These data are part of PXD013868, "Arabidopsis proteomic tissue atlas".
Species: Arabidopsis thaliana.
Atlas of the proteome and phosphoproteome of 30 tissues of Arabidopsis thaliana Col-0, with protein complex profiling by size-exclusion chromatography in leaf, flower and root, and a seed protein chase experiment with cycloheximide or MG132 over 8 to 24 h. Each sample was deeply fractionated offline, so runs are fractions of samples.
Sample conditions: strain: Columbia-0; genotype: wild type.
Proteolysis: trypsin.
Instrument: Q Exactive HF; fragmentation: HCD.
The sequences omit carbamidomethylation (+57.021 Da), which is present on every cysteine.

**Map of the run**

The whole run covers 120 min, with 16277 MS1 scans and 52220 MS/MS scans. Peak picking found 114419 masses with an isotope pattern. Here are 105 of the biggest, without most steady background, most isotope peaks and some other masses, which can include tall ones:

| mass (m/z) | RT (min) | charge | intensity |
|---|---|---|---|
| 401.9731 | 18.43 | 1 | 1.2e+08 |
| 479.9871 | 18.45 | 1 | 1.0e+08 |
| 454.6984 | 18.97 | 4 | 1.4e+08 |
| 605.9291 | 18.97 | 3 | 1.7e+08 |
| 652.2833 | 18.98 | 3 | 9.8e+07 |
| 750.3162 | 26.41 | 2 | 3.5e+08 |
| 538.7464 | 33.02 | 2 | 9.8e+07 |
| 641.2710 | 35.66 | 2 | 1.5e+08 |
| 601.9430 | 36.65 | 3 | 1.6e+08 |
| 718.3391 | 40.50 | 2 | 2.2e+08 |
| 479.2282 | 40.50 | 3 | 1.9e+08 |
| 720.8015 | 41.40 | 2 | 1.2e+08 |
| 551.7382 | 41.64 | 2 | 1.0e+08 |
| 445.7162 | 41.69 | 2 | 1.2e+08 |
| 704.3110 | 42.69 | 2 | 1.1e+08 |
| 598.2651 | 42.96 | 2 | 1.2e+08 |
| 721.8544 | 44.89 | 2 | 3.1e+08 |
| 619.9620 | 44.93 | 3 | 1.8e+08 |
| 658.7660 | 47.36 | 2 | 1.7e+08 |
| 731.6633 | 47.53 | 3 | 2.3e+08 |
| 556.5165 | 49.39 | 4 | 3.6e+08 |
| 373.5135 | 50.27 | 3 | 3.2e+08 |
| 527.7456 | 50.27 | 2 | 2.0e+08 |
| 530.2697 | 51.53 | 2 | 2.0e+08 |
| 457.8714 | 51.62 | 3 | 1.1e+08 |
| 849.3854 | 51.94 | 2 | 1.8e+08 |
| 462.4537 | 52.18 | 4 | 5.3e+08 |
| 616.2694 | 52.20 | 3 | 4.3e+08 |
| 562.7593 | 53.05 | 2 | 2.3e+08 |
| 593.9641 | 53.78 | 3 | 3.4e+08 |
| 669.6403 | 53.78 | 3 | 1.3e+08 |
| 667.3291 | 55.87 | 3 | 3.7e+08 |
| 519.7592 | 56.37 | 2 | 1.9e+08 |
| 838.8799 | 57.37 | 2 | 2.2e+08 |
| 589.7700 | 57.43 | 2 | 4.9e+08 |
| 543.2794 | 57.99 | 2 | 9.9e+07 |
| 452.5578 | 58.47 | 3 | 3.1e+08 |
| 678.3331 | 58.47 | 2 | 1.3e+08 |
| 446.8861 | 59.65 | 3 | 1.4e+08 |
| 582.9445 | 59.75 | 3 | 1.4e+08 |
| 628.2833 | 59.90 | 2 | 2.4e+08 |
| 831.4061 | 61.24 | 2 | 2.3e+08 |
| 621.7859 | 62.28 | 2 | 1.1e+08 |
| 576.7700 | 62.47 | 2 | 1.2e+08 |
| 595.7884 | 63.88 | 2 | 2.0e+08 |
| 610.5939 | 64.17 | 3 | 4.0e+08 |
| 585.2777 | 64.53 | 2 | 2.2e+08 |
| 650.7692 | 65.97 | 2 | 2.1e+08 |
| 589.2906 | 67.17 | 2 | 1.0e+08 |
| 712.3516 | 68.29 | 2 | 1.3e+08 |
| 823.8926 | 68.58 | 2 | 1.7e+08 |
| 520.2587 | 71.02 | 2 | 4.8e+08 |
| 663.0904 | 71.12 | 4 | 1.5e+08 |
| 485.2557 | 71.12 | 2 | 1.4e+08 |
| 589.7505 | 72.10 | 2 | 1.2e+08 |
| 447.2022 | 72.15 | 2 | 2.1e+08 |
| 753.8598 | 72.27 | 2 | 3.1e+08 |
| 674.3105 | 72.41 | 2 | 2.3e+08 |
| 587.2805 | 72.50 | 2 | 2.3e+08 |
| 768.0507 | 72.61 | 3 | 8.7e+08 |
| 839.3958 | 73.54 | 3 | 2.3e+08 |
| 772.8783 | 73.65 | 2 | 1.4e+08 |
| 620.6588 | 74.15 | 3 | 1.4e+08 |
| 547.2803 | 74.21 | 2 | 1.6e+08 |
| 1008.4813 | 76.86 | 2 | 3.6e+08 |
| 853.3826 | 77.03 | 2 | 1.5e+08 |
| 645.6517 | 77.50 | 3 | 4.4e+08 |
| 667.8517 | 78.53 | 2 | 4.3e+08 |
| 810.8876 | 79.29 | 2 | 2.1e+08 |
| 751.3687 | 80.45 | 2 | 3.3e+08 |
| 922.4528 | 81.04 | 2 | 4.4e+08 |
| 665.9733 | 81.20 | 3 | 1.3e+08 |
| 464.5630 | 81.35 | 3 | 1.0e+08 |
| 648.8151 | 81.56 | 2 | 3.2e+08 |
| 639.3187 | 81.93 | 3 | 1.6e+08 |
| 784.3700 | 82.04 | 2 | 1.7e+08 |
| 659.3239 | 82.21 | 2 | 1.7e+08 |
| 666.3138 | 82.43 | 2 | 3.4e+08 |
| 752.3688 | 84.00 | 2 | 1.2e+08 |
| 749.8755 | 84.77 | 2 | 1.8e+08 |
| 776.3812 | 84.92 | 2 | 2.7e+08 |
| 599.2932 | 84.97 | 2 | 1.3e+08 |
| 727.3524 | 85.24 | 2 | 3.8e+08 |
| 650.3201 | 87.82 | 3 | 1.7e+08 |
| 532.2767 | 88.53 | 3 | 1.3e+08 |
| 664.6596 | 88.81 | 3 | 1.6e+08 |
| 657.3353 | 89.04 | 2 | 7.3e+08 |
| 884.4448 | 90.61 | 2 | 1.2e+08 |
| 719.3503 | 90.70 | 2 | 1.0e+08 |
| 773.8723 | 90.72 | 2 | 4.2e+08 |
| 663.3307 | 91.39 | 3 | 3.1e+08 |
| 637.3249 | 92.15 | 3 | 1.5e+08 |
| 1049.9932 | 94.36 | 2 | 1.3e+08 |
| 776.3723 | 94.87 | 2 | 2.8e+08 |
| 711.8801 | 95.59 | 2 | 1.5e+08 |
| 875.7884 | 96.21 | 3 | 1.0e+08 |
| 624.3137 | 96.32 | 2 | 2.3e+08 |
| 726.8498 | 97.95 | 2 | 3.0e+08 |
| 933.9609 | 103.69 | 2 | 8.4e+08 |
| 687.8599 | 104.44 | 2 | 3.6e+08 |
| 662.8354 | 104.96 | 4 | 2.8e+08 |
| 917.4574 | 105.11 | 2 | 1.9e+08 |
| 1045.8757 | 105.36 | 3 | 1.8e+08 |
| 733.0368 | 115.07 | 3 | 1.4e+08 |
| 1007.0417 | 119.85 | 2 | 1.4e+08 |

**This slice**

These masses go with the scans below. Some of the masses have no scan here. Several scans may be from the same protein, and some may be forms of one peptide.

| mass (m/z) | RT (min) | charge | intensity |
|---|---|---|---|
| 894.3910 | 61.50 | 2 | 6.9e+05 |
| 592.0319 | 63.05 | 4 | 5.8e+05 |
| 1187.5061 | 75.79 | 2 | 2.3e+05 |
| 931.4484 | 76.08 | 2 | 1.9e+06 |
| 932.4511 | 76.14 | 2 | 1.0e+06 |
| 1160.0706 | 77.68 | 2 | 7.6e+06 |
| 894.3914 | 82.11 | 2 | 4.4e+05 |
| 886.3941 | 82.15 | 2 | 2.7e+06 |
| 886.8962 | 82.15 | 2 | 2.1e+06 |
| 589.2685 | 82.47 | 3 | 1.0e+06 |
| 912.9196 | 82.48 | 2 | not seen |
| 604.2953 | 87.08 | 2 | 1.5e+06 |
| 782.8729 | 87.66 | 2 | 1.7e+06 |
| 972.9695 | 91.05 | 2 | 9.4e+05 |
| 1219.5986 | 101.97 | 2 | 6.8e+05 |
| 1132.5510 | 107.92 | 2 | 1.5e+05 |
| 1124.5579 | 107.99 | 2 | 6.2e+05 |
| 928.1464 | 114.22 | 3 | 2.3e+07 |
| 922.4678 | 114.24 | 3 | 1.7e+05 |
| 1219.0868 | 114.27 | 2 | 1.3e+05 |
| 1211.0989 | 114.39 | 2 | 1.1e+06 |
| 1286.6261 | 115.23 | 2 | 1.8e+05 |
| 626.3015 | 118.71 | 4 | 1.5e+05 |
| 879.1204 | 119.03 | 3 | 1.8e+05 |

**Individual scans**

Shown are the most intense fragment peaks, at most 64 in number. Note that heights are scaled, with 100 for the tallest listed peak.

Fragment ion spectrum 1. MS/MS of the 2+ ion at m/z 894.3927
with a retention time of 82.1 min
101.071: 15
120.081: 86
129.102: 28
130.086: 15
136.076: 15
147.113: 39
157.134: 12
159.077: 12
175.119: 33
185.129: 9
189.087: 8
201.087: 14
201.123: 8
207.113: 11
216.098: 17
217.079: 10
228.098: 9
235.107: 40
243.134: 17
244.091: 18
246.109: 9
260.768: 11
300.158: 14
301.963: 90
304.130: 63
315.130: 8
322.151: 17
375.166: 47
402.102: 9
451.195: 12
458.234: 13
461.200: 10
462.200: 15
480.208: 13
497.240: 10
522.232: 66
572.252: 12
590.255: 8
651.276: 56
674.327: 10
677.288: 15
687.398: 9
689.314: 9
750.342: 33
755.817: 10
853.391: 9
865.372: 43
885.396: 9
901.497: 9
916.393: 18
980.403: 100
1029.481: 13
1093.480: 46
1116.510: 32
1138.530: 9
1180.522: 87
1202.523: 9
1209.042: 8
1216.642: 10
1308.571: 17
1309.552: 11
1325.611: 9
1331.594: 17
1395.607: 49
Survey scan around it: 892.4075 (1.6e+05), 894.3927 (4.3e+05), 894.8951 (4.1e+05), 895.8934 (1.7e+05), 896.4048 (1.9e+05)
Hits:
- FSSASQSIDDVEAEM(ox)R (0.99)
Protein: RING-type E3 ubiquitin transferase (Q9ZQ30)
Fragment assignments: y1 = 175.119 | y2 = 322.151 | y3 = 451.195 | y4 = 522.232 | y5 = 651.276 | y6 = 750.342 | y7 = 865.372 | y8 = 980.403 | y9 = 1093.480 | y10 = 1180.522 | y11 = 1308.571 | y12 = 1395.607 | b2 = 235.107 | b5 = 480.208 | y4-CH4SO = 458.234 | y8-CH4SO = 916.393 | y9-CH4SO = 1029.481 | y10-CH4SO = 1116.510 | b3-H2O = 304.130 | b4-H2O = 375.166 | b5-H2O = 462.200 | b6-H2O = 590.255 | b7-H2O = 677.288 | a2 = 207.113 | internal SA = 159.077 | internal EA = 201.087 | internal SI = 201.123 | internal SQ = 216.098 | internal SSA-H2O = 228.098 | internal SSA = 246.109 | imm. Q = 101.071 | imm. F = 120.081

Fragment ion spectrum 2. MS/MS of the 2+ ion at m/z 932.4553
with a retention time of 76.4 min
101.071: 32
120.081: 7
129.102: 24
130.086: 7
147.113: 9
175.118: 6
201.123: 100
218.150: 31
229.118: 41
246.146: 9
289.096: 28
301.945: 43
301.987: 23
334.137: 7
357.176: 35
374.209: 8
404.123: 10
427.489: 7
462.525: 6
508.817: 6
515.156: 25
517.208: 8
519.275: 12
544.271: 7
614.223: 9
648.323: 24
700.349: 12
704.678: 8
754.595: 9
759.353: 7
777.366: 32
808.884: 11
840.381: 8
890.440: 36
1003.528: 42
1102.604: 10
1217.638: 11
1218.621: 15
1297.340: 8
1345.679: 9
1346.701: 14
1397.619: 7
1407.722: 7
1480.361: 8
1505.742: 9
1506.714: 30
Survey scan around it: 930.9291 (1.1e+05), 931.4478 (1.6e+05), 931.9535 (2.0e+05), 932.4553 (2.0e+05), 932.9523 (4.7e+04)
Hits:
- DIQCQDVLLEESDVAK isolated at M+2 (0.99)
Protein: RING-type E3 ubiquitin transferase (Q9ZQ30)
Fragment assignments: y1 = 147.113 | y2 = 218.150 | y5 = 519.275 | y6 = 648.323 | y7 = 777.366 | y8 = 890.440 | y9 = 1003.528 | y10 = 1102.604 | y11 = 1217.638 | y12 = 1345.679 | y13 = 1505.742 | b2 = 229.118 | b3 = 357.176 | b4 = 517.208 | y1-H2O = 129.102 | y1-NH3 = 130.086 | y7-H2O = 759.353 | y14-NH3(2+) = 808.884 | a2 = 201.123 | internal QC = 289.096 | internal CQD = 404.123 | imm. Q = 101.071

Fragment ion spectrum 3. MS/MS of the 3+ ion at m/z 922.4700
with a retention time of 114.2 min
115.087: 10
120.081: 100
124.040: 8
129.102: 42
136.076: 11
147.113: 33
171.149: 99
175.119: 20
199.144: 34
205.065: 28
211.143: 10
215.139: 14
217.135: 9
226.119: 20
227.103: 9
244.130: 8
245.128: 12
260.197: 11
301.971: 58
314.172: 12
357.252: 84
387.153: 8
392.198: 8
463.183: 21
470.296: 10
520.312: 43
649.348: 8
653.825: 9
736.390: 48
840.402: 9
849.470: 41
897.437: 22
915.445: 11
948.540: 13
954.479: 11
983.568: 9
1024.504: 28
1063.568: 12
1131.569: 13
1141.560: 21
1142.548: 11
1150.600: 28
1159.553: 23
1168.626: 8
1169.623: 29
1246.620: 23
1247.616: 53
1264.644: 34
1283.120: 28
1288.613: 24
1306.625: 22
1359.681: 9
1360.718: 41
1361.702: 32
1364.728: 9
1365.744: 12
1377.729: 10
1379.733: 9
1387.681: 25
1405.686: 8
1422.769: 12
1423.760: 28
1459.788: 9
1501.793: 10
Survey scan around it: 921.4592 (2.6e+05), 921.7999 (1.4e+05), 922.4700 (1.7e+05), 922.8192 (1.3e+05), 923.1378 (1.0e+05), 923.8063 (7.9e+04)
Hits:
- DKLLDGSGEPFFVLN(-nh3)SDVISEYPLK (0.70)
Protein: Mannose-1-phosphate guanylyltransferase 1 (CYT1, O22287), if the peptide is right
Fragment assignments: y1 = 147.113 | y2 = 260.197 | y3 = 357.252 | y4 = 520.312 | y5 = 649.348 | y6 = 736.390 | y7 = 849.470 | y8 = 948.540 | y9 = 1063.568 | y10 = 1150.600 | y11 = 1247.616 | y12 = 1360.718 | y13 = 1459.788 | b2 = 244.130 | b4 = 470.296 | b9 = 915.445 | b11 = 1159.553 | b12 = 1306.625 | b12(2+) = 653.825 | b13 = 1405.686 | y1-H2O = 129.102 | b2-H2O = 226.119 | b2-NH3 = 227.103 | b9-H2O = 897.437 | b11-H2O = 1141.560 | b11-NH3 = 1142.548 | b12-H2O = 1288.613 | b13-H2O = 1387.681 | a11 = 1131.569 | internal PL = 211.143 | internal PF-CO = 217.135 | internal PF = 245.128 | internal PFF = 392.198 | imm. F = 120.081 | imm. Y = 136.076

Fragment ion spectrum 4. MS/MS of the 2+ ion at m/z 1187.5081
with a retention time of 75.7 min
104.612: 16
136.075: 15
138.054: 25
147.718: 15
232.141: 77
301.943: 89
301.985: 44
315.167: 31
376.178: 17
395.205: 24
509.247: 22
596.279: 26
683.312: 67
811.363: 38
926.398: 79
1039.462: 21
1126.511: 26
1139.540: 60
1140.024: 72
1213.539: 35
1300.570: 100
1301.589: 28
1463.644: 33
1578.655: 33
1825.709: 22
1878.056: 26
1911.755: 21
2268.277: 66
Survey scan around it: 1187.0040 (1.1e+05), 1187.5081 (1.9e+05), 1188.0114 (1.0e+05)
Hits:
- LSNFSDMDYSSSLDQSSNYGR isolated at M+1 (0.99)
Protein: RING-type E3 ubiquitin transferase (Q9ZQ30)
Fragment assignments: y2 = 232.141 | y3 = 395.205 | y4 = 509.247 | y5 = 596.279 | y6 = 683.312 | y7 = 811.363 | y8 = 926.398 | y9 = 1039.462 | y10 = 1126.511 | y11 = 1213.539 | y12 = 1300.570 | y13 = 1463.644 | y14 = 1578.655 | y17 = 1911.755 | b3 = 315.167 | imm. Y = 136.075

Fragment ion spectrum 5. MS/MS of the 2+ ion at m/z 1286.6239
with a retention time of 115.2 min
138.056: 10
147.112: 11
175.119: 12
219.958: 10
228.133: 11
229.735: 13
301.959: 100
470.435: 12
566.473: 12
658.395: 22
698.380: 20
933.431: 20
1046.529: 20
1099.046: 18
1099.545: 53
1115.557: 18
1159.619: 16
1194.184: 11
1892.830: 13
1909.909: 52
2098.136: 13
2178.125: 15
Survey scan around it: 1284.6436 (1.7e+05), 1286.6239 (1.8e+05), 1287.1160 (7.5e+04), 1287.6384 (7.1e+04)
Hits: none found

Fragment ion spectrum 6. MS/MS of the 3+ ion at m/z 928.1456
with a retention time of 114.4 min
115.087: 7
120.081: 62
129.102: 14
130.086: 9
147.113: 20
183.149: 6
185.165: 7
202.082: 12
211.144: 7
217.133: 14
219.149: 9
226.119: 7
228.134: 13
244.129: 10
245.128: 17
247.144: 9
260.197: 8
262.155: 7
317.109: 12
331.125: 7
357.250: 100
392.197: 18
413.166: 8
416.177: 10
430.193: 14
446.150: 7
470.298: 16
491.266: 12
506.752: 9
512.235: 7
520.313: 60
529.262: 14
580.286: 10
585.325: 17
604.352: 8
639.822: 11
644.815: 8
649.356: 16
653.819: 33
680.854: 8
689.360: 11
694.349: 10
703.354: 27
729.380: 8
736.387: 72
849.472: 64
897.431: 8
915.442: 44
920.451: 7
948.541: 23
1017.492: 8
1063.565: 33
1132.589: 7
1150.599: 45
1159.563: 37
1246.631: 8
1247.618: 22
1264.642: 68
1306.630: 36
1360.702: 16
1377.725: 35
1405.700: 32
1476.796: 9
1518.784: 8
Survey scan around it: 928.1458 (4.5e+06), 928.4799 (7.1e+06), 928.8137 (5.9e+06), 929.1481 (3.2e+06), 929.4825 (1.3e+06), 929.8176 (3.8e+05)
Hits:
- DKLLDGSGEPFFVLNSDVISEYPLK (0.99)
Protein: Mannose-1-phosphate guanylyltransferase 1 (CYT1, O22287)
Fragment assignments: y1 = 147.113 | y2 = 260.197 | y3 = 357.250 | y4 = 520.313 | y5 = 649.356 | y6 = 736.387 | y7 = 849.472 | y8 = 948.541 | y9 = 1063.565 | y10 = 1150.599 | y11 = 1264.642 | y12 = 1377.725 | y12(2+) = 689.360 | y13 = 1476.796 | b2 = 244.129 | b4 = 470.298 | b5 = 585.325 | b7 = 729.380 | b9 = 915.442 | b10(2+) = 506.752 | b11 = 1159.563 | b11(2+) = 580.286 | b12 = 1306.630 | b12(2+) = 653.819 | b13 = 1405.700 | b13(2+) = 703.354 | b14 = 1518.784 | y1-H2O = 129.102 | y1-NH3 = 130.086 | y10-H2O = 1132.589 | y11-H2O = 1246.631 | y11-NH3 = 1247.618 | y12-NH3 = 1360.702 | y12-NH3(2+) = 680.854 | b2-H2O = 226.119 | b9-H2O = 897.431 | b12-H2O(2+) = 644.815 | b13-H2O(2+) = 694.349 | internal PL-CO = 183.149 | internal NS = 202.082 | internal PL = 211.144 | internal PF-CO = 217.133 | internal FV-CO = 219.149 | internal LN = 228.134 | internal PF = 245.128 | internal FV = 247.144 | internal NSD = 317.109 | internal GSGE = 331.125 | internal PFF = 392.197 | internal NSDV = 416.177 | internal LNSD = 430.193 | internal PFFV = 491.266 | internal PFFVL = 604.352 | imm. F = 120.081

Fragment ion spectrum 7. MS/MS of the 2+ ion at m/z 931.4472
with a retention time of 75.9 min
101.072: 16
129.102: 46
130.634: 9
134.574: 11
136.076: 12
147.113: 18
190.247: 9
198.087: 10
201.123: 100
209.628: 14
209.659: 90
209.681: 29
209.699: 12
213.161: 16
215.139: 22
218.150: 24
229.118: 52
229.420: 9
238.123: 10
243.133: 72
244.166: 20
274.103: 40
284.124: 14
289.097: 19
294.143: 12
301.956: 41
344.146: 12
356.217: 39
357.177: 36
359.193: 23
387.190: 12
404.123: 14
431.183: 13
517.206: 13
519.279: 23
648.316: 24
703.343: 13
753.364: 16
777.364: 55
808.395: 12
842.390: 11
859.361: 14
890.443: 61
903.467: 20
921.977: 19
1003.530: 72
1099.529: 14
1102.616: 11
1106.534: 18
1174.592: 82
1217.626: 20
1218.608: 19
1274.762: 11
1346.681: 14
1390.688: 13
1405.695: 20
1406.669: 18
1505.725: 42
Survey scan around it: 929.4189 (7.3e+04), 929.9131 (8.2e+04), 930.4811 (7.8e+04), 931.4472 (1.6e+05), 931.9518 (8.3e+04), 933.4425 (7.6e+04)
Hits:
- DIQCQDVLLEESDVAK (0.99)
Protein: RING-type E3 ubiquitin transferase (Q9ZQ30)
Fragment assignments: y1 = 147.113 | y2 = 218.150 | y5 = 519.279 | y6 = 648.316 | y7 = 777.364 | y8 = 890.443 | y9 = 1003.530 | y11 = 1217.626 | y13 = 1505.725 | y13(2+) = 753.364 | b2 = 229.118 | b3 = 357.177 | b4 = 517.206 | b7 = 859.361 | y1-H2O = 129.102 | a2 = 201.123 | internal LLE = 356.217 | internal CQD = 404.123 | imm. Q = 101.072

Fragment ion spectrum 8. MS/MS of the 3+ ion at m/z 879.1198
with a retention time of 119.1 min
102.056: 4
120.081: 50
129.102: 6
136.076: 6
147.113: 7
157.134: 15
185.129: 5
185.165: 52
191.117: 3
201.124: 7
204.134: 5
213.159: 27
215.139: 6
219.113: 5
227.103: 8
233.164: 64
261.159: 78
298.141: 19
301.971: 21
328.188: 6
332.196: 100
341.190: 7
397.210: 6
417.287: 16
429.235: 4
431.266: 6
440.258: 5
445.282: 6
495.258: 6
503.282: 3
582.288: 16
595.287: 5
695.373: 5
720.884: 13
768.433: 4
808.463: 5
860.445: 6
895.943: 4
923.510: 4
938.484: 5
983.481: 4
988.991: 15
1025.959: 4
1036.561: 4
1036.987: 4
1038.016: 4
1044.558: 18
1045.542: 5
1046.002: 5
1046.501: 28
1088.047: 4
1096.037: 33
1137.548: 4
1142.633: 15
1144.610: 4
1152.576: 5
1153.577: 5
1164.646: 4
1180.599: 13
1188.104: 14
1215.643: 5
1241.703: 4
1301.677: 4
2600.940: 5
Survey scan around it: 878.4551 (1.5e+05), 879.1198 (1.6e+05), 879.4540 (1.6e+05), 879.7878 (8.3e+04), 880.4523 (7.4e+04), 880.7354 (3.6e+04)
Hits:
- LFAIVDSVTEMQHQIDILSYGQK (0.99)
Protein: Trans-Golgi network-localized SYP41-interacting protein 1 (TNO1, F4I9A2)
Fragment assignments: y1 = 147.113 | y4 = 495.258 | y5 = 582.288 | y6 = 695.373 | y7 = 808.463 | y9 = 1036.561 | y10 = 1164.646 | y11 = 1301.677 | y15(2+) = 895.943 | y17(2+) = 988.991 | y18(2+) = 1046.501 | y19(2+) = 1096.037 | y21(2+) = 1188.104 | b2 = 261.159 | b3 = 332.196 | b4 = 445.282 | b20(2+) = 1152.576 | y1-H2O = 129.102 | a2 = 233.164 | a4 = 417.287 | internal AI-CO = 157.134 | internal AI = 185.129 | internal IV-CO = 185.165 | internal FA-CO = 191.117 | internal VT = 201.124 | internal IV = 213.159 | internal FA = 219.113 | internal IVD = 328.188 | internal DILS = 429.235 | internal FAIV = 431.266 | imm. E = 102.056 | imm. F = 120.081 | imm. Y = 136.076

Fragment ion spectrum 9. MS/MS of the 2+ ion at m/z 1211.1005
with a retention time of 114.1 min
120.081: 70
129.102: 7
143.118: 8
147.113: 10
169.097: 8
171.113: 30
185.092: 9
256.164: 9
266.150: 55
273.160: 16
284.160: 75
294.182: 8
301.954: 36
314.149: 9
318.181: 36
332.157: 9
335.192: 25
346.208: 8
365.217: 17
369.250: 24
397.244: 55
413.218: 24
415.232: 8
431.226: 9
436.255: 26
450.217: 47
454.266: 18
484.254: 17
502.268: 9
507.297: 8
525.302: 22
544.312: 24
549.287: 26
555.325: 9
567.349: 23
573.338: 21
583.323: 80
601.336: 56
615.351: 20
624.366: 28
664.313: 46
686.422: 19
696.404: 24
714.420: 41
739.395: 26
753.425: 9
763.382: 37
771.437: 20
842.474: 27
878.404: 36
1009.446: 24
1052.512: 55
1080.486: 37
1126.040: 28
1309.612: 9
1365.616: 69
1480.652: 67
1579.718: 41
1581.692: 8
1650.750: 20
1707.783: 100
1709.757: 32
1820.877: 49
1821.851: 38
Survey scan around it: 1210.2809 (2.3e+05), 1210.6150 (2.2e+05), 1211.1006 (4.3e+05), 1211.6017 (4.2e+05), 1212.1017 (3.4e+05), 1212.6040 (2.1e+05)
Hits:
- AVFPSVIGAVDGVEAMDVDVDSTK (0.99)
Protein: Actin-related protein 4 (ARP4, Q84M92)
Fragment assignments: y1 = 147.113 | y3 = 335.192 | y4 = 450.217 | y5 = 549.287 | y6 = 664.313 | y7 = 763.382 | y8 = 878.404 | y9 = 1009.446 | y10 = 1080.486 | y13 = 1365.616 | y14 = 1480.652 | y15 = 1579.718 | y16 = 1650.750 | y17 = 1707.783 | y18 = 1820.877 | y21(2+) = 1052.512 | y22(2+) = 1126.040 | b2 = 171.113 | b3 = 318.181 | b4 = 415.232 | b5 = 502.268 | b6 = 601.336 | b7 = 714.420 | b8 = 771.437 | b9 = 842.474 | y1-H2O = 129.102 | b5-H2O = 484.254 | b6-H2O = 583.323 | b7-H2O = 696.404 | b8-H2O = 753.425 | a2 = 143.118 | a6 = 573.338 | a7 = 686.422 | internal PS = 185.092 | internal PSV-H2O = 266.150 | internal PSV = 284.160 | internal FPS-H2O = 314.149 | internal FPS = 332.157 | internal PSVI = 397.244 | internal VFPS = 431.226 | internal PSVIG = 454.266 | internal PSVIGA = 525.302 | imm. F = 120.081

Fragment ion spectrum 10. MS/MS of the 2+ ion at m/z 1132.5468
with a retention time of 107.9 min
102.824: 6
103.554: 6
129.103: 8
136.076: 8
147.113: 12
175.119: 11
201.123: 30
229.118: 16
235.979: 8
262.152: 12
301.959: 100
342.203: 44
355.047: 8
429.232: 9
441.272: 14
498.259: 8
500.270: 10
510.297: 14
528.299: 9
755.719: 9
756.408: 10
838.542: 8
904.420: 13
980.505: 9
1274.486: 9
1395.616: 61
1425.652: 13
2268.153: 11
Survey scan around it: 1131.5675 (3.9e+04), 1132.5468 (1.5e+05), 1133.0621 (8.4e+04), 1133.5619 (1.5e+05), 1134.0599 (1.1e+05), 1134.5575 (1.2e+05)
Hits:
- DLIVSIDLPEEM(ox)SQSSLESR (0.90)
Protein: Trans-Golgi network-localized SYP41-interacting protein 1 (TNO1, F4I9A2)
Fragment assignments: y1 = 175.119 | y2 = 262.152 | y12 = 1395.616 | b2 = 229.118 | b3 = 342.203 | b4 = 441.272 | b5 = 528.299 | b7 = 756.408 | b5-H2O = 510.297 | a2 = 201.123 | internal SIDL = 429.232

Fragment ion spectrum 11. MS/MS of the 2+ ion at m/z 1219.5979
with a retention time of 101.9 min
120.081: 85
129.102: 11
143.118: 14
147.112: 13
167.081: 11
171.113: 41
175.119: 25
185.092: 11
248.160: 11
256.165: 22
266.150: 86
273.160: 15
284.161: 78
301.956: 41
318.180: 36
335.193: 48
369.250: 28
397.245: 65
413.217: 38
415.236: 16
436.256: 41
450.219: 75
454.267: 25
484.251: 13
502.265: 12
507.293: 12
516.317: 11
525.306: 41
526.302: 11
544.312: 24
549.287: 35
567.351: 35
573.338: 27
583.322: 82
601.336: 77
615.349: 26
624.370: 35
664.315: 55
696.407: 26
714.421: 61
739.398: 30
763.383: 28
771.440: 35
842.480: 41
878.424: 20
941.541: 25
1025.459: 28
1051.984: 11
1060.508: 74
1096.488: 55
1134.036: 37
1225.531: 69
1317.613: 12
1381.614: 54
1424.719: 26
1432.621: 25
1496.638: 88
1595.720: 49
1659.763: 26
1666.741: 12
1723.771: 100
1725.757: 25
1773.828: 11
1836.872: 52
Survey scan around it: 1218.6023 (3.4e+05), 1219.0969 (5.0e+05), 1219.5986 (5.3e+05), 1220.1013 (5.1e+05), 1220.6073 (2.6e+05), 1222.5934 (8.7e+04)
Hits:
- AVFPSVIGAVDGVEAM(ox)DVDVDSTK isolated at M+1 (0.99)
Protein: Actin-related protein 4 (ARP4, Q84M92)
Fragment assignments: y1 = 147.112 | y2 = 248.160 | y3 = 335.193 | y4 = 450.219 | y5 = 549.287 | y6 = 664.315 | y7 = 763.383 | y8 = 878.424 | y9 = 1025.459 | y10 = 1096.488 | y11 = 1225.531 | y13 = 1381.614 | y14 = 1496.638 | y15 = 1595.720 | y16 = 1666.741 | y17 = 1723.771 | y18 = 1836.872 | y21(2+) = 1060.508 | y22(2+) = 1134.036 | b2 = 171.113 | b3 = 318.180 | b4 = 415.236 | b5 = 502.265 | b6 = 601.336 | b7 = 714.421 | b8 = 771.440 | b9 = 842.480 | b10 = 941.541 | y1-H2O = 129.102 | y13-CH4SO = 1317.613 | y17-CH4SO = 1659.763 | y21-NH3(2+) = 1051.984 | b5-H2O = 484.251 | b6-H2O = 583.322 | b7-H2O = 696.407 | a2 = 143.118 | a6 = 573.338 | internal PS-H2O = 167.081 | internal PS = 185.092 | internal PSV-H2O = 266.150 | internal PSV = 284.161 | internal PSVI = 397.245 | internal PSVIG = 454.267 | internal PSVIGA = 525.306 | imm. F = 120.081

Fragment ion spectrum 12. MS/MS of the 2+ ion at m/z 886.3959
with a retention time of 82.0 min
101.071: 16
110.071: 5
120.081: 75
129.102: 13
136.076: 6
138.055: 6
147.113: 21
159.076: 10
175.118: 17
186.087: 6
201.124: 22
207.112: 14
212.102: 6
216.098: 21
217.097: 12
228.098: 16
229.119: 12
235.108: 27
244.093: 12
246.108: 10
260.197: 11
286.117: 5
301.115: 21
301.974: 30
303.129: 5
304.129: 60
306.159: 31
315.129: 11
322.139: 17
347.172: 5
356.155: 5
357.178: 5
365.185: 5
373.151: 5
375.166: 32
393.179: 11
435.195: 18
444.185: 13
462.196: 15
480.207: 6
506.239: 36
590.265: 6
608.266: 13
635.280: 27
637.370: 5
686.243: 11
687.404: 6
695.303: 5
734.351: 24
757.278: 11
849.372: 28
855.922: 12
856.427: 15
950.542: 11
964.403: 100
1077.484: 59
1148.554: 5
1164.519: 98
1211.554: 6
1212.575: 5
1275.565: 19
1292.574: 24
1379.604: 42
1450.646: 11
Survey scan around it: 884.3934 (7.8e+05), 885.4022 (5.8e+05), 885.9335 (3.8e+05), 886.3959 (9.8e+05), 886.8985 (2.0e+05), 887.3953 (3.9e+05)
Relative to scan 1, the neutral mass is about 15.99 Da lighter. Recurring here: scan 1's b2, b5 and y1. Shifted by that mass: scan 1's y2 to 306.159, y4 to 506.239, y5 to 635.280, y6 to 734.351, y7 to 849.372.
Hits:
- FSSASQSIDDVEAEMR (0.99)
Protein: RING-type E3 ubiquitin transferase (Q9ZQ30)
Fragment assignments: y1 = 175.118 | y2 = 306.159 | y4 = 506.239 | y5 = 635.280 | y6 = 734.351 | y7 = 849.372 | y8 = 964.403 | y9 = 1077.484 | y10 = 1164.519 | y11 = 1292.574 | y12 = 1379.604 | y13 = 1450.646 | b2 = 235.108 | b3 = 322.139 | b4 = 393.179 | b5 = 480.207 | b6 = 608.266 | b7 = 695.303 | b2-H2O = 217.097 | b3-H2O = 304.129 | b4-H2O = 375.166 | b5-H2O = 462.196 | a2 = 207.112 | internal SA = 159.076 | internal SI = 201.124 | internal SQ = 216.098 | internal SSA-H2O = 228.098 | internal ID = 229.119 | internal SSA = 246.108 | internal SQS = 303.129 | imm. Q = 101.071 | imm. F = 120.081

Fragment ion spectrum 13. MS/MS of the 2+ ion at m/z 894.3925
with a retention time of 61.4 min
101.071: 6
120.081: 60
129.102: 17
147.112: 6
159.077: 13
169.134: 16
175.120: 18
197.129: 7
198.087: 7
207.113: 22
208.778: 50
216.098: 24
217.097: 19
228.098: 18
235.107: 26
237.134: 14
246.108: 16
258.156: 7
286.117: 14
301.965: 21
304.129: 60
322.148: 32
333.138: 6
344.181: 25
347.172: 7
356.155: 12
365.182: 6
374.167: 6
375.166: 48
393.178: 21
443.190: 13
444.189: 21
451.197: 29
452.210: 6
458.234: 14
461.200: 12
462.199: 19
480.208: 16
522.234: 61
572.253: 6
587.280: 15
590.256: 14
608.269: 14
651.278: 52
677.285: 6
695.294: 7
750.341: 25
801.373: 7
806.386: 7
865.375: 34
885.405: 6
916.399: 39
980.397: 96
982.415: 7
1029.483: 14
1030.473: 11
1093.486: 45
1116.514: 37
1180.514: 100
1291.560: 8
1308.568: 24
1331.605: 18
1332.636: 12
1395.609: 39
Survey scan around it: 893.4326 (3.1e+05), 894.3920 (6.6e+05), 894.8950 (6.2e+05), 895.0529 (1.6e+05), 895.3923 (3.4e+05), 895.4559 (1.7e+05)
Same precursor as scan 1, but 21 min earlier. Shared peaks include scan 1's y5, y6, y7, y8, y9, y10, y11 and y12.
Hits:
- FSSASQSIDDVEAEM(ox)R (0.99)
Protein: RING-type E3 ubiquitin transferase (Q9ZQ30)
Fragment assignments: y1 = 175.120 | y2 = 322.148 | y3 = 451.197 | y4 = 522.234 | y5 = 651.278 | y6 = 750.341 | y7 = 865.375 | y8 = 980.397 | y9 = 1093.486 | y10 = 1180.514 | y11 = 1308.568 | y12 = 1395.609 | b2 = 235.107 | b4 = 393.178 | b5 = 480.208 | b6 = 608.269 | b7 = 695.294 | y2-CH4SO = 258.156 | y4-CH4SO = 458.234 | y5-CH4SO = 587.280 | y7-CH4SO = 801.373 | y8-CH4SO = 916.399 | y9-CH4SO = 1029.483 | y10-CH4SO = 1116.514 | y11-NH3 = 1291.560 | y12-CH4SO = 1331.605 | b2-H2O = 217.097 | b3-H2O = 304.129 | b4-H2O = 375.166 | b5-H2O = 462.199 | b6-H2O = 590.256 | b7-H2O = 677.285 | a2 = 207.113 | a4 = 365.182 | internal SA = 159.077 | internal SQ-H2O = 198.087 | internal SQ = 216.098 | internal SSA-H2O = 228.098 | internal SSA = 246.108 | internal SSAS = 333.138 | internal SASQ = 374.167 | imm. Q = 101.071 | imm. F = 120.081

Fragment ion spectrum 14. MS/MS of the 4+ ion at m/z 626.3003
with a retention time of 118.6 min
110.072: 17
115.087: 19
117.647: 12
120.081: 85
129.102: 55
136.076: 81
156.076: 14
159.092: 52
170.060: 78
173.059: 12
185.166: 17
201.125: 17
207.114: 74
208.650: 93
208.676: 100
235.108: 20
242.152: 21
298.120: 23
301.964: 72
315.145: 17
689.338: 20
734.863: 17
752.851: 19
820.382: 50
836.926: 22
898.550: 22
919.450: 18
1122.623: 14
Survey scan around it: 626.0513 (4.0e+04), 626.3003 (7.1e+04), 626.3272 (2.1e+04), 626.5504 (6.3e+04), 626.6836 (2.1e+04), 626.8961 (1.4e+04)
Hits: unknown

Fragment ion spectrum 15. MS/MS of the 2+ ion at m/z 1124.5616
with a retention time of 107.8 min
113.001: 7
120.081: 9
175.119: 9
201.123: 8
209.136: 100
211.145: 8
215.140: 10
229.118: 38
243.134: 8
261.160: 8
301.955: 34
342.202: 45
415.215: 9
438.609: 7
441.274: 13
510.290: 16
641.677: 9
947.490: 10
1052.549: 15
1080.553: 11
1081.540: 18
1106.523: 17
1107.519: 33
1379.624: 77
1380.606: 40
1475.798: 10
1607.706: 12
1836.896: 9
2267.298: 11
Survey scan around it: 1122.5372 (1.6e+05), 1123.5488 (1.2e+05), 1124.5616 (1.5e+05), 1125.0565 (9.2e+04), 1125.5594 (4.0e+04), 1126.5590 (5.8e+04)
Relative to scan 10, the neutral mass is about 15.97 Da lighter. The peaks in common include that scan's b2, b3, b4 and y1. Shifted by that mass: scan 10's y12 to 1379.624.
Hits:
- DLIVSIDLPEEMSQSSLESR (0.90)
Protein: Trans-Golgi network-localized SYP41-interacting protein 1 (TNO1, F4I9A2)
Fragment assignments: y1 = 175.119 | y12 = 1379.624 | y14 = 1607.706 | b2 = 229.118 | b3 = 342.202 | b4 = 441.274 | b5-H2O = 510.290 | a2 = 201.123

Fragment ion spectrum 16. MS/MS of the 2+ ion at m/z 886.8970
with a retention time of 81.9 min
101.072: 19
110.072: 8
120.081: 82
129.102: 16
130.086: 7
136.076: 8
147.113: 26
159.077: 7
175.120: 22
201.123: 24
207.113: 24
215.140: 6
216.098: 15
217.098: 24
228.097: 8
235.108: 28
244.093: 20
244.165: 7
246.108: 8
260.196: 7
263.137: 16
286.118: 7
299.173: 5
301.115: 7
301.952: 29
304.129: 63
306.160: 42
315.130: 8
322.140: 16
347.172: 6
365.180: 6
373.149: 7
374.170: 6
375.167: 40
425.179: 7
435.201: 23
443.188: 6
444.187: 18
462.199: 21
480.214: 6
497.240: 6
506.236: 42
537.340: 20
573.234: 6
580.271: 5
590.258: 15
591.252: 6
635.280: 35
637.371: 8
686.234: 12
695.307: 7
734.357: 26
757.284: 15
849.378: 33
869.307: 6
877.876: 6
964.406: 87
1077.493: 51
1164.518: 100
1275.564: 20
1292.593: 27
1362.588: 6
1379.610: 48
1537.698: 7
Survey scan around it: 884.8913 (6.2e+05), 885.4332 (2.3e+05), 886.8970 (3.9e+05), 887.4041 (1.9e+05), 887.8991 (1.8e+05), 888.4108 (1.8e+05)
Hits:
- FSSASQSIDDVEAEMR isolated at M+1 (0.99)
Protein: RING-type E3 ubiquitin transferase (Q9ZQ30)
Fragment assignments: y1 = 175.120 | y2 = 306.160 | y3 = 435.201 | y4 = 506.236 | y5 = 635.280 | y6 = 734.357 | y7 = 849.378 | y8 = 964.406 | y9 = 1077.493 | y10 = 1164.518 | y11 = 1292.593 | y12 = 1379.610 | y14 = 1537.698 | b2 = 235.108 | b3 = 322.140 | b5 = 480.214 | b7 = 695.307 | y11-NH3 = 1275.564 | y12-NH3 = 1362.588 | b2-H2O = 217.098 | b3-H2O = 304.129 | b4-H2O = 375.167 | b5-H2O = 462.199 | b6-H2O = 590.258 | b6-NH3 = 591.252 | a2 = 207.113 | prec-NH3(2+) = 877.876 | internal SA = 159.077 | internal SI = 201.123 | internal SQ = 216.098 | internal SSA-H2O = 228.097 | internal SSA = 246.108 | internal SASQ = 374.170 | imm. Q = 101.072 | imm. F = 120.081

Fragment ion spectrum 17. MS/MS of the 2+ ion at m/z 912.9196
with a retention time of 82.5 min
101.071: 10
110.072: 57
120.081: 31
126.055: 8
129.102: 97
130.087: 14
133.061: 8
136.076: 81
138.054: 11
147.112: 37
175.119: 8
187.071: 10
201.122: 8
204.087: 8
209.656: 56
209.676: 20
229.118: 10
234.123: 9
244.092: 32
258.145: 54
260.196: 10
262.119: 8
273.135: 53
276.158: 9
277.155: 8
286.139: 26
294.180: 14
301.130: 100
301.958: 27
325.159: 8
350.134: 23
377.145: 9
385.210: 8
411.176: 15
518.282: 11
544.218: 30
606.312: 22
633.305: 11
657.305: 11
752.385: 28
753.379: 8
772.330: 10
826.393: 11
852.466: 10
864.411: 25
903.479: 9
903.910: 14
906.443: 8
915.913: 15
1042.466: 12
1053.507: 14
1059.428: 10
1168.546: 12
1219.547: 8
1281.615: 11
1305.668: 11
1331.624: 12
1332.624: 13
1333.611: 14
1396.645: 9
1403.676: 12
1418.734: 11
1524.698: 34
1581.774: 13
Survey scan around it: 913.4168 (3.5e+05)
Hits:
- HYQDLDFSNVLSCAR (0.99)
Protein: COBRA-like protein 7 (COBL7, Q8GZ17)
Fragment assignments: y1 = 175.119 | y5 = 606.312 | y8 = 906.443 | y9 = 1053.507 | y10 = 1168.546 | y11 = 1281.615 | y12 = 1396.645 | y13 = 1524.698 | b2 = 301.130 | b4 = 544.218 | b5 = 657.305 | b6 = 772.330 | b10 = 1219.547 | b11 = 1332.624 | b3-H2O = 411.176 | a2 = 273.135 | prec-H2O(2+) = 903.910 | internal LS = 201.122 | internal DL = 229.118 | internal QD = 244.092 | internal DFS = 350.134 | imm. Q = 101.071 | imm. H = 110.072 | imm. F = 120.081 | imm. Y = 136.076

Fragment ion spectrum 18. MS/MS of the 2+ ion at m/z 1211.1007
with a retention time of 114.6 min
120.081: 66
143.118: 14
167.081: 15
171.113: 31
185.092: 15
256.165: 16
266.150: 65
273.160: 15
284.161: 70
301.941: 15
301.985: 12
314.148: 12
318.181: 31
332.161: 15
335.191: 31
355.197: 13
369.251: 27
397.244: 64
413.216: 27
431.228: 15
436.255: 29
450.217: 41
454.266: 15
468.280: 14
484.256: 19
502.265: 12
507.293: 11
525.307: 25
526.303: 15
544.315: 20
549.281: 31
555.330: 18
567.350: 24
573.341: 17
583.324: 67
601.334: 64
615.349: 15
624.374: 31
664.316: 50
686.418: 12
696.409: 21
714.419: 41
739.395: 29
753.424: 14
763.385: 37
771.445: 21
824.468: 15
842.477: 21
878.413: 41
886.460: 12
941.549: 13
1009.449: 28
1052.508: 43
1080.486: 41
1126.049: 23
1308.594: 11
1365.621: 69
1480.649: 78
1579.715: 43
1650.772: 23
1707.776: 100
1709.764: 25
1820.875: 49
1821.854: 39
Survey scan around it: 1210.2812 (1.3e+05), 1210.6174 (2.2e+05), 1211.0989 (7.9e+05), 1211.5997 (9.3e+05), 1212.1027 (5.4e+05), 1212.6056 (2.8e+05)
The same precursor as scan 9. The peaks in common include that scan's y13, y14, y15, y16, y17, y18, y21(2+) and y22(2+).
Hits:
- AVFPSVIGAVDGVEAMDVDVDSTK (0.99)
Protein: Actin-related protein 4 (ARP4, Q84M92)
Fragment assignments: y3 = 335.191 | y4 = 450.217 | y5 = 549.281 | y6 = 664.316 | y7 = 763.385 | y8 = 878.413 | y9 = 1009.449 | y10 = 1080.486 | y12 = 1308.594 | y13 = 1365.621 | y14 = 1480.649 | y15 = 1579.715 | y16 = 1650.772 | y17 = 1707.776 | y18 = 1820.875 | y21(2+) = 1052.508 | y22(2+) = 1126.049 | b2 = 171.113 | b3 = 318.181 | b5 = 502.265 | b6 = 601.334 | b7 = 714.419 | b8 = 771.445 | b9 = 842.477 | b10 = 941.549 | b5-H2O = 484.256 | b6-H2O = 583.324 | b7-H2O = 696.409 | b8-H2O = 753.424 | b9-H2O = 824.468 | a2 = 143.118 | a6 = 573.341 | internal PS-H2O = 167.081 | internal PS = 185.092 | internal PSV-H2O = 266.150 | internal PSV = 284.161 | internal FPS-H2O = 314.148 | internal FPS = 332.161 | internal PSVI = 397.244 | internal VFPS = 431.228 | internal PSVIG = 454.266 | internal PSVIGA = 525.307 | imm. F = 120.081

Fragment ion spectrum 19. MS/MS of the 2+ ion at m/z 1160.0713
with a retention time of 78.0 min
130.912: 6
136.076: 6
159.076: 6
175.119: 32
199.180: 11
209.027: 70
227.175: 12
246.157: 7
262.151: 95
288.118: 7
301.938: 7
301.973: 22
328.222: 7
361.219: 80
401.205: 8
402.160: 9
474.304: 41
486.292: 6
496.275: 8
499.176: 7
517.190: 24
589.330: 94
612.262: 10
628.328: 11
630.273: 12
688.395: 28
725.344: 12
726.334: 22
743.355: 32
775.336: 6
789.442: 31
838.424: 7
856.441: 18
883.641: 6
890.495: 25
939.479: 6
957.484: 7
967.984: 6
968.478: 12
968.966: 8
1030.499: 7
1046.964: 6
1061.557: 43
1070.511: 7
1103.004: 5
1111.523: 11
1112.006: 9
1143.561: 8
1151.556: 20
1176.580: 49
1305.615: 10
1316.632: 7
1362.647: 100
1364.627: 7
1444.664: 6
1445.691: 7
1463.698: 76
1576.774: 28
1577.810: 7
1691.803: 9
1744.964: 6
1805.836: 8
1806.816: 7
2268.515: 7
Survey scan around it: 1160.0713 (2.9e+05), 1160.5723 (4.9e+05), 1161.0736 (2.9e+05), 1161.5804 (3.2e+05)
Hits:
- LLTGENDLTGEDGNTTVDIVSR (0.99)
Protein: Trans-Golgi network-localized SYP41-interacting protein 1 (TNO1, F4I9A2)
Fragment assignments: y1 = 175.119 | y2 = 262.151 | y3 = 361.219 | y4 = 474.304 | y5 = 589.330 | y6 = 688.395 | y7 = 789.442 | y8 = 890.495 | y10 = 1061.557 | y11 = 1176.580 | y12 = 1305.615 | y13 = 1362.647 | y14 = 1463.698 | y15 = 1576.774 | y16 = 1691.803 | y17 = 1805.836 | b2 = 227.175 | b3 = 328.222 | b6 = 628.328 | b7 = 743.355 | b8 = 856.441 | b9 = 957.484 | b11 = 1143.561 | y14-H2O = 1445.691 | b5-H2O = 496.275 | b7-H2O = 725.344 | b7-NH3 = 726.334 | b8-H2O = 838.424 | b9-H2O = 939.479 | a2 = 199.180 | prec-NH3(2+) = 1151.556 | internal TG = 159.076 | internal TGE = 288.118 | internal LTGE = 401.205 | internal TGEN = 402.160

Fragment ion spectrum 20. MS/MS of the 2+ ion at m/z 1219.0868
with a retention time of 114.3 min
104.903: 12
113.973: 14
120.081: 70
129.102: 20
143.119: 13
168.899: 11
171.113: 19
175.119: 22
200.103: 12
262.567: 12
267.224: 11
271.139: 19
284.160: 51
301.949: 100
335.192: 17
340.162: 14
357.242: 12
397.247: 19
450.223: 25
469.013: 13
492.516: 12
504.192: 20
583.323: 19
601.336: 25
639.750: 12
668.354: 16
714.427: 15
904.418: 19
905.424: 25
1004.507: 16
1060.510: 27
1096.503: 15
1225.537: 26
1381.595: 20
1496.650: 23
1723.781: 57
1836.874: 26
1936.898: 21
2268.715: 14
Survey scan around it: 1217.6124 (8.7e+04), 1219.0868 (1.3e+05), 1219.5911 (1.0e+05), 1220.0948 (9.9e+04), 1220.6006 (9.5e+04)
Relative to scan 18, the neutral mass is about 15.97 Da heavier. The peaks in common include scan 18's b2, b6, b7, y3 and y4. Moved by the same mass, divided by the ion's charge: that scan's y13 to 1381.595, y14 to 1496.650, y17 to 1723.781, y18 to 1836.874, y21(2+) to 1060.510.
Hits:
- AVFPSVIGAVDGVEAM(ox)DVDVDSTK (0.90)
Protein: Actin-related protein 4 (ARP4, Q84M92)
Fragment assignments: y3 = 335.192 | y4 = 450.223 | y10 = 1096.503 | y11 = 1225.537 | y13 = 1381.595 | y14 = 1496.650 | y17 = 1723.781 | y18 = 1836.874 | y21(2+) = 1060.510 | b2 = 171.113 | b6 = 601.336 | b7 = 714.427 | y1-H2O = 129.102 | b6-H2O = 583.323 | a2 = 143.119 | internal PSV = 284.160 | internal PSVI = 397.247 | imm. F = 120.081

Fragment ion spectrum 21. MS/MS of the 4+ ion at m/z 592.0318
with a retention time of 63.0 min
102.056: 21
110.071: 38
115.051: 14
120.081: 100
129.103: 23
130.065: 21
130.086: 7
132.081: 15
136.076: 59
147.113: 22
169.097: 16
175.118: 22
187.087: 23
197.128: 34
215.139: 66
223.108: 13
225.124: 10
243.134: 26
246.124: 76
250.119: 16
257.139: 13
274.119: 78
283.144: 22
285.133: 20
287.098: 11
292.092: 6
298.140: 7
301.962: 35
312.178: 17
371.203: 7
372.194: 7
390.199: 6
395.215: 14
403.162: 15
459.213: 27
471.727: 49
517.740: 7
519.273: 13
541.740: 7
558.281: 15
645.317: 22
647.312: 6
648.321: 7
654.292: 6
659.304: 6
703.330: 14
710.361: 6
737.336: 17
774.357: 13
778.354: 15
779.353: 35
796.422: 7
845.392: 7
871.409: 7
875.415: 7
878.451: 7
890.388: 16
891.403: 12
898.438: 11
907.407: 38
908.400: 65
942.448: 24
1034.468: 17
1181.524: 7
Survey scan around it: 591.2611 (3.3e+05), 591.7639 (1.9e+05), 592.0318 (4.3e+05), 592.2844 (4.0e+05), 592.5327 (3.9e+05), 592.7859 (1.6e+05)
Hits:
- ELFYSFHRDEVPAESVM(ox)HR (0.99)
Protein: ASI1-immunoprecipitated protein 3 (AIPP3, Q8RXT5)
Fragment assignments: y1 = 175.118 | y2 = 312.178 | y3 = 459.213 | y4 = 558.281 | y5 = 645.317 | y6 = 774.357 | y7 = 845.392 | y8 = 942.448 | y8(2+) = 471.727 | y16(3+) = 659.304 | b2 = 243.134 | b3 = 390.199 | y3-CH4SO = 395.215 | y6-CH4SO = 710.361 | y8-CH4SO = 878.451 | b2-H2O = 225.124 | b3-H2O = 372.194 | b10-NH3(2+) = 654.292 | b11-H2O(2+) = 703.330 | a1 = 102.056 | a2 = 215.139 | internal PA = 169.097 | internal VP = 197.128 | internal FH-CO = 257.139 | internal FH = 285.133 | internal PAE = 298.140 | imm. H = 110.071 | imm. F = 120.081 | imm. Y = 136.076
Probably co-isolated: SWEMEFSHK/2 at m/z 590.76, with y1 = 147.113 | b2 = 274.119 | y3 = 371.203 | b3 = 403.162 | y5 = 647.312 | y6 = 778.354

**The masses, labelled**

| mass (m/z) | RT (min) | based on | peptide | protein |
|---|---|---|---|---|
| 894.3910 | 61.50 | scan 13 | FSSASQSIDDVEAEM(ox)R | RING-type E3 ubiquitin transferase (Q9ZQ30) |
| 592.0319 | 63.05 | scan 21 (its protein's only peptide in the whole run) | ELFYSFHRDEVPAESVM(ox)HR | AIPP3 (rests on one peptide) |
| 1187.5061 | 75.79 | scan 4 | LSNFSDMDYSSSLDQSSNYGR isolated at M+1 | RING-type E3 ubiquitin transferase (Q9ZQ30) |
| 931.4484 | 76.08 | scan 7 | DIQCQDVLLEESDVAK | RING-type E3 ubiquitin transferase (Q9ZQ30) |
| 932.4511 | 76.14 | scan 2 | DIQCQDVLLEESDVAK isolated at M+2 | RING-type E3 ubiquitin transferase (Q9ZQ30) |
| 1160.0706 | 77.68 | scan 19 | LLTGENDLTGEDGNTTVDIVSR | TNO1 |
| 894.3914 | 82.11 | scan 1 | FSSASQSIDDVEAEM(ox)R | RING-type E3 ubiquitin transferase (Q9ZQ30) |
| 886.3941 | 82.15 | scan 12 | FSSASQSIDDVEAEMR | RING-type E3 ubiquitin transferase (Q9ZQ30) |
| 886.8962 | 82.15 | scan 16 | FSSASQSIDDVEAEMR isolated at M+1 | RING-type E3 ubiquitin transferase (Q9ZQ30) |
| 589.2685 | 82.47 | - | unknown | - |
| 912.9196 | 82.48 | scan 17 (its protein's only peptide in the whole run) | HYQDLDFSNVLSCAR | COBL7 (rests on one peptide) |
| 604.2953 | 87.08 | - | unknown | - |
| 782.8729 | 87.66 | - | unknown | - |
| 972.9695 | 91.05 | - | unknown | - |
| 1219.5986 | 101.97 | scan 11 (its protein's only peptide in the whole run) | AVFPSVIGAVDGVEAM(ox)DVDVDSTK isolated at M+1 | ARP4 (rests on one peptide) |
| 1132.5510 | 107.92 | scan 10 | DLIVSIDLPEEM(ox)SQSSLESR | TNO1 |
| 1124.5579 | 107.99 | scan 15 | DLIVSIDLPEEMSQSSLESR | TNO1 |
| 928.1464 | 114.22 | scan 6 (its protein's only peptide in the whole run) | DKLLDGSGEPFFVLNSDVISEYPLK | CYT1 (rests on one peptide) |
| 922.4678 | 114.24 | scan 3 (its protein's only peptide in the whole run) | DKLLDGSGEPFFVLN(-nh3)SDVISEYPLK (uncertain) | CYT1, if the peptide is right (rests on one peptide) |
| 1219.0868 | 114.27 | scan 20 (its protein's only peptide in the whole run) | AVFPSVIGAVDGVEAM(ox)DVDVDSTK | ARP4 (rests on one peptide) |
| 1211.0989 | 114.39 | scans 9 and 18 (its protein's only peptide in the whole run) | AVFPSVIGAVDGVEAMDVDVDSTK | ARP4 (rests on one peptide) |
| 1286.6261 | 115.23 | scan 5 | unknown | - |
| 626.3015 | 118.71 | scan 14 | unknown | - |
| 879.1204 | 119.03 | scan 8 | LFAIVDSVTEMQHQIDILSYGQK | TNO1 |

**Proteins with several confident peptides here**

- Scans 1, 2, 4, 7, 12, 13 and 16: 3 peptides of RING-type E3 ubiquitin transferase (Q9ZQ30). These scans cover residues 103-118, 303-323 and 339-354 of its 816 residues.
- Scans 8, 10, 15 and 19: 3 peptides of Trans-Golgi network-localized SYP41-interacting protein 1 (TNO1, F4I9A2). These scans cover residues 97-118, 515-534 and 1484-1506 of its 1767 residues.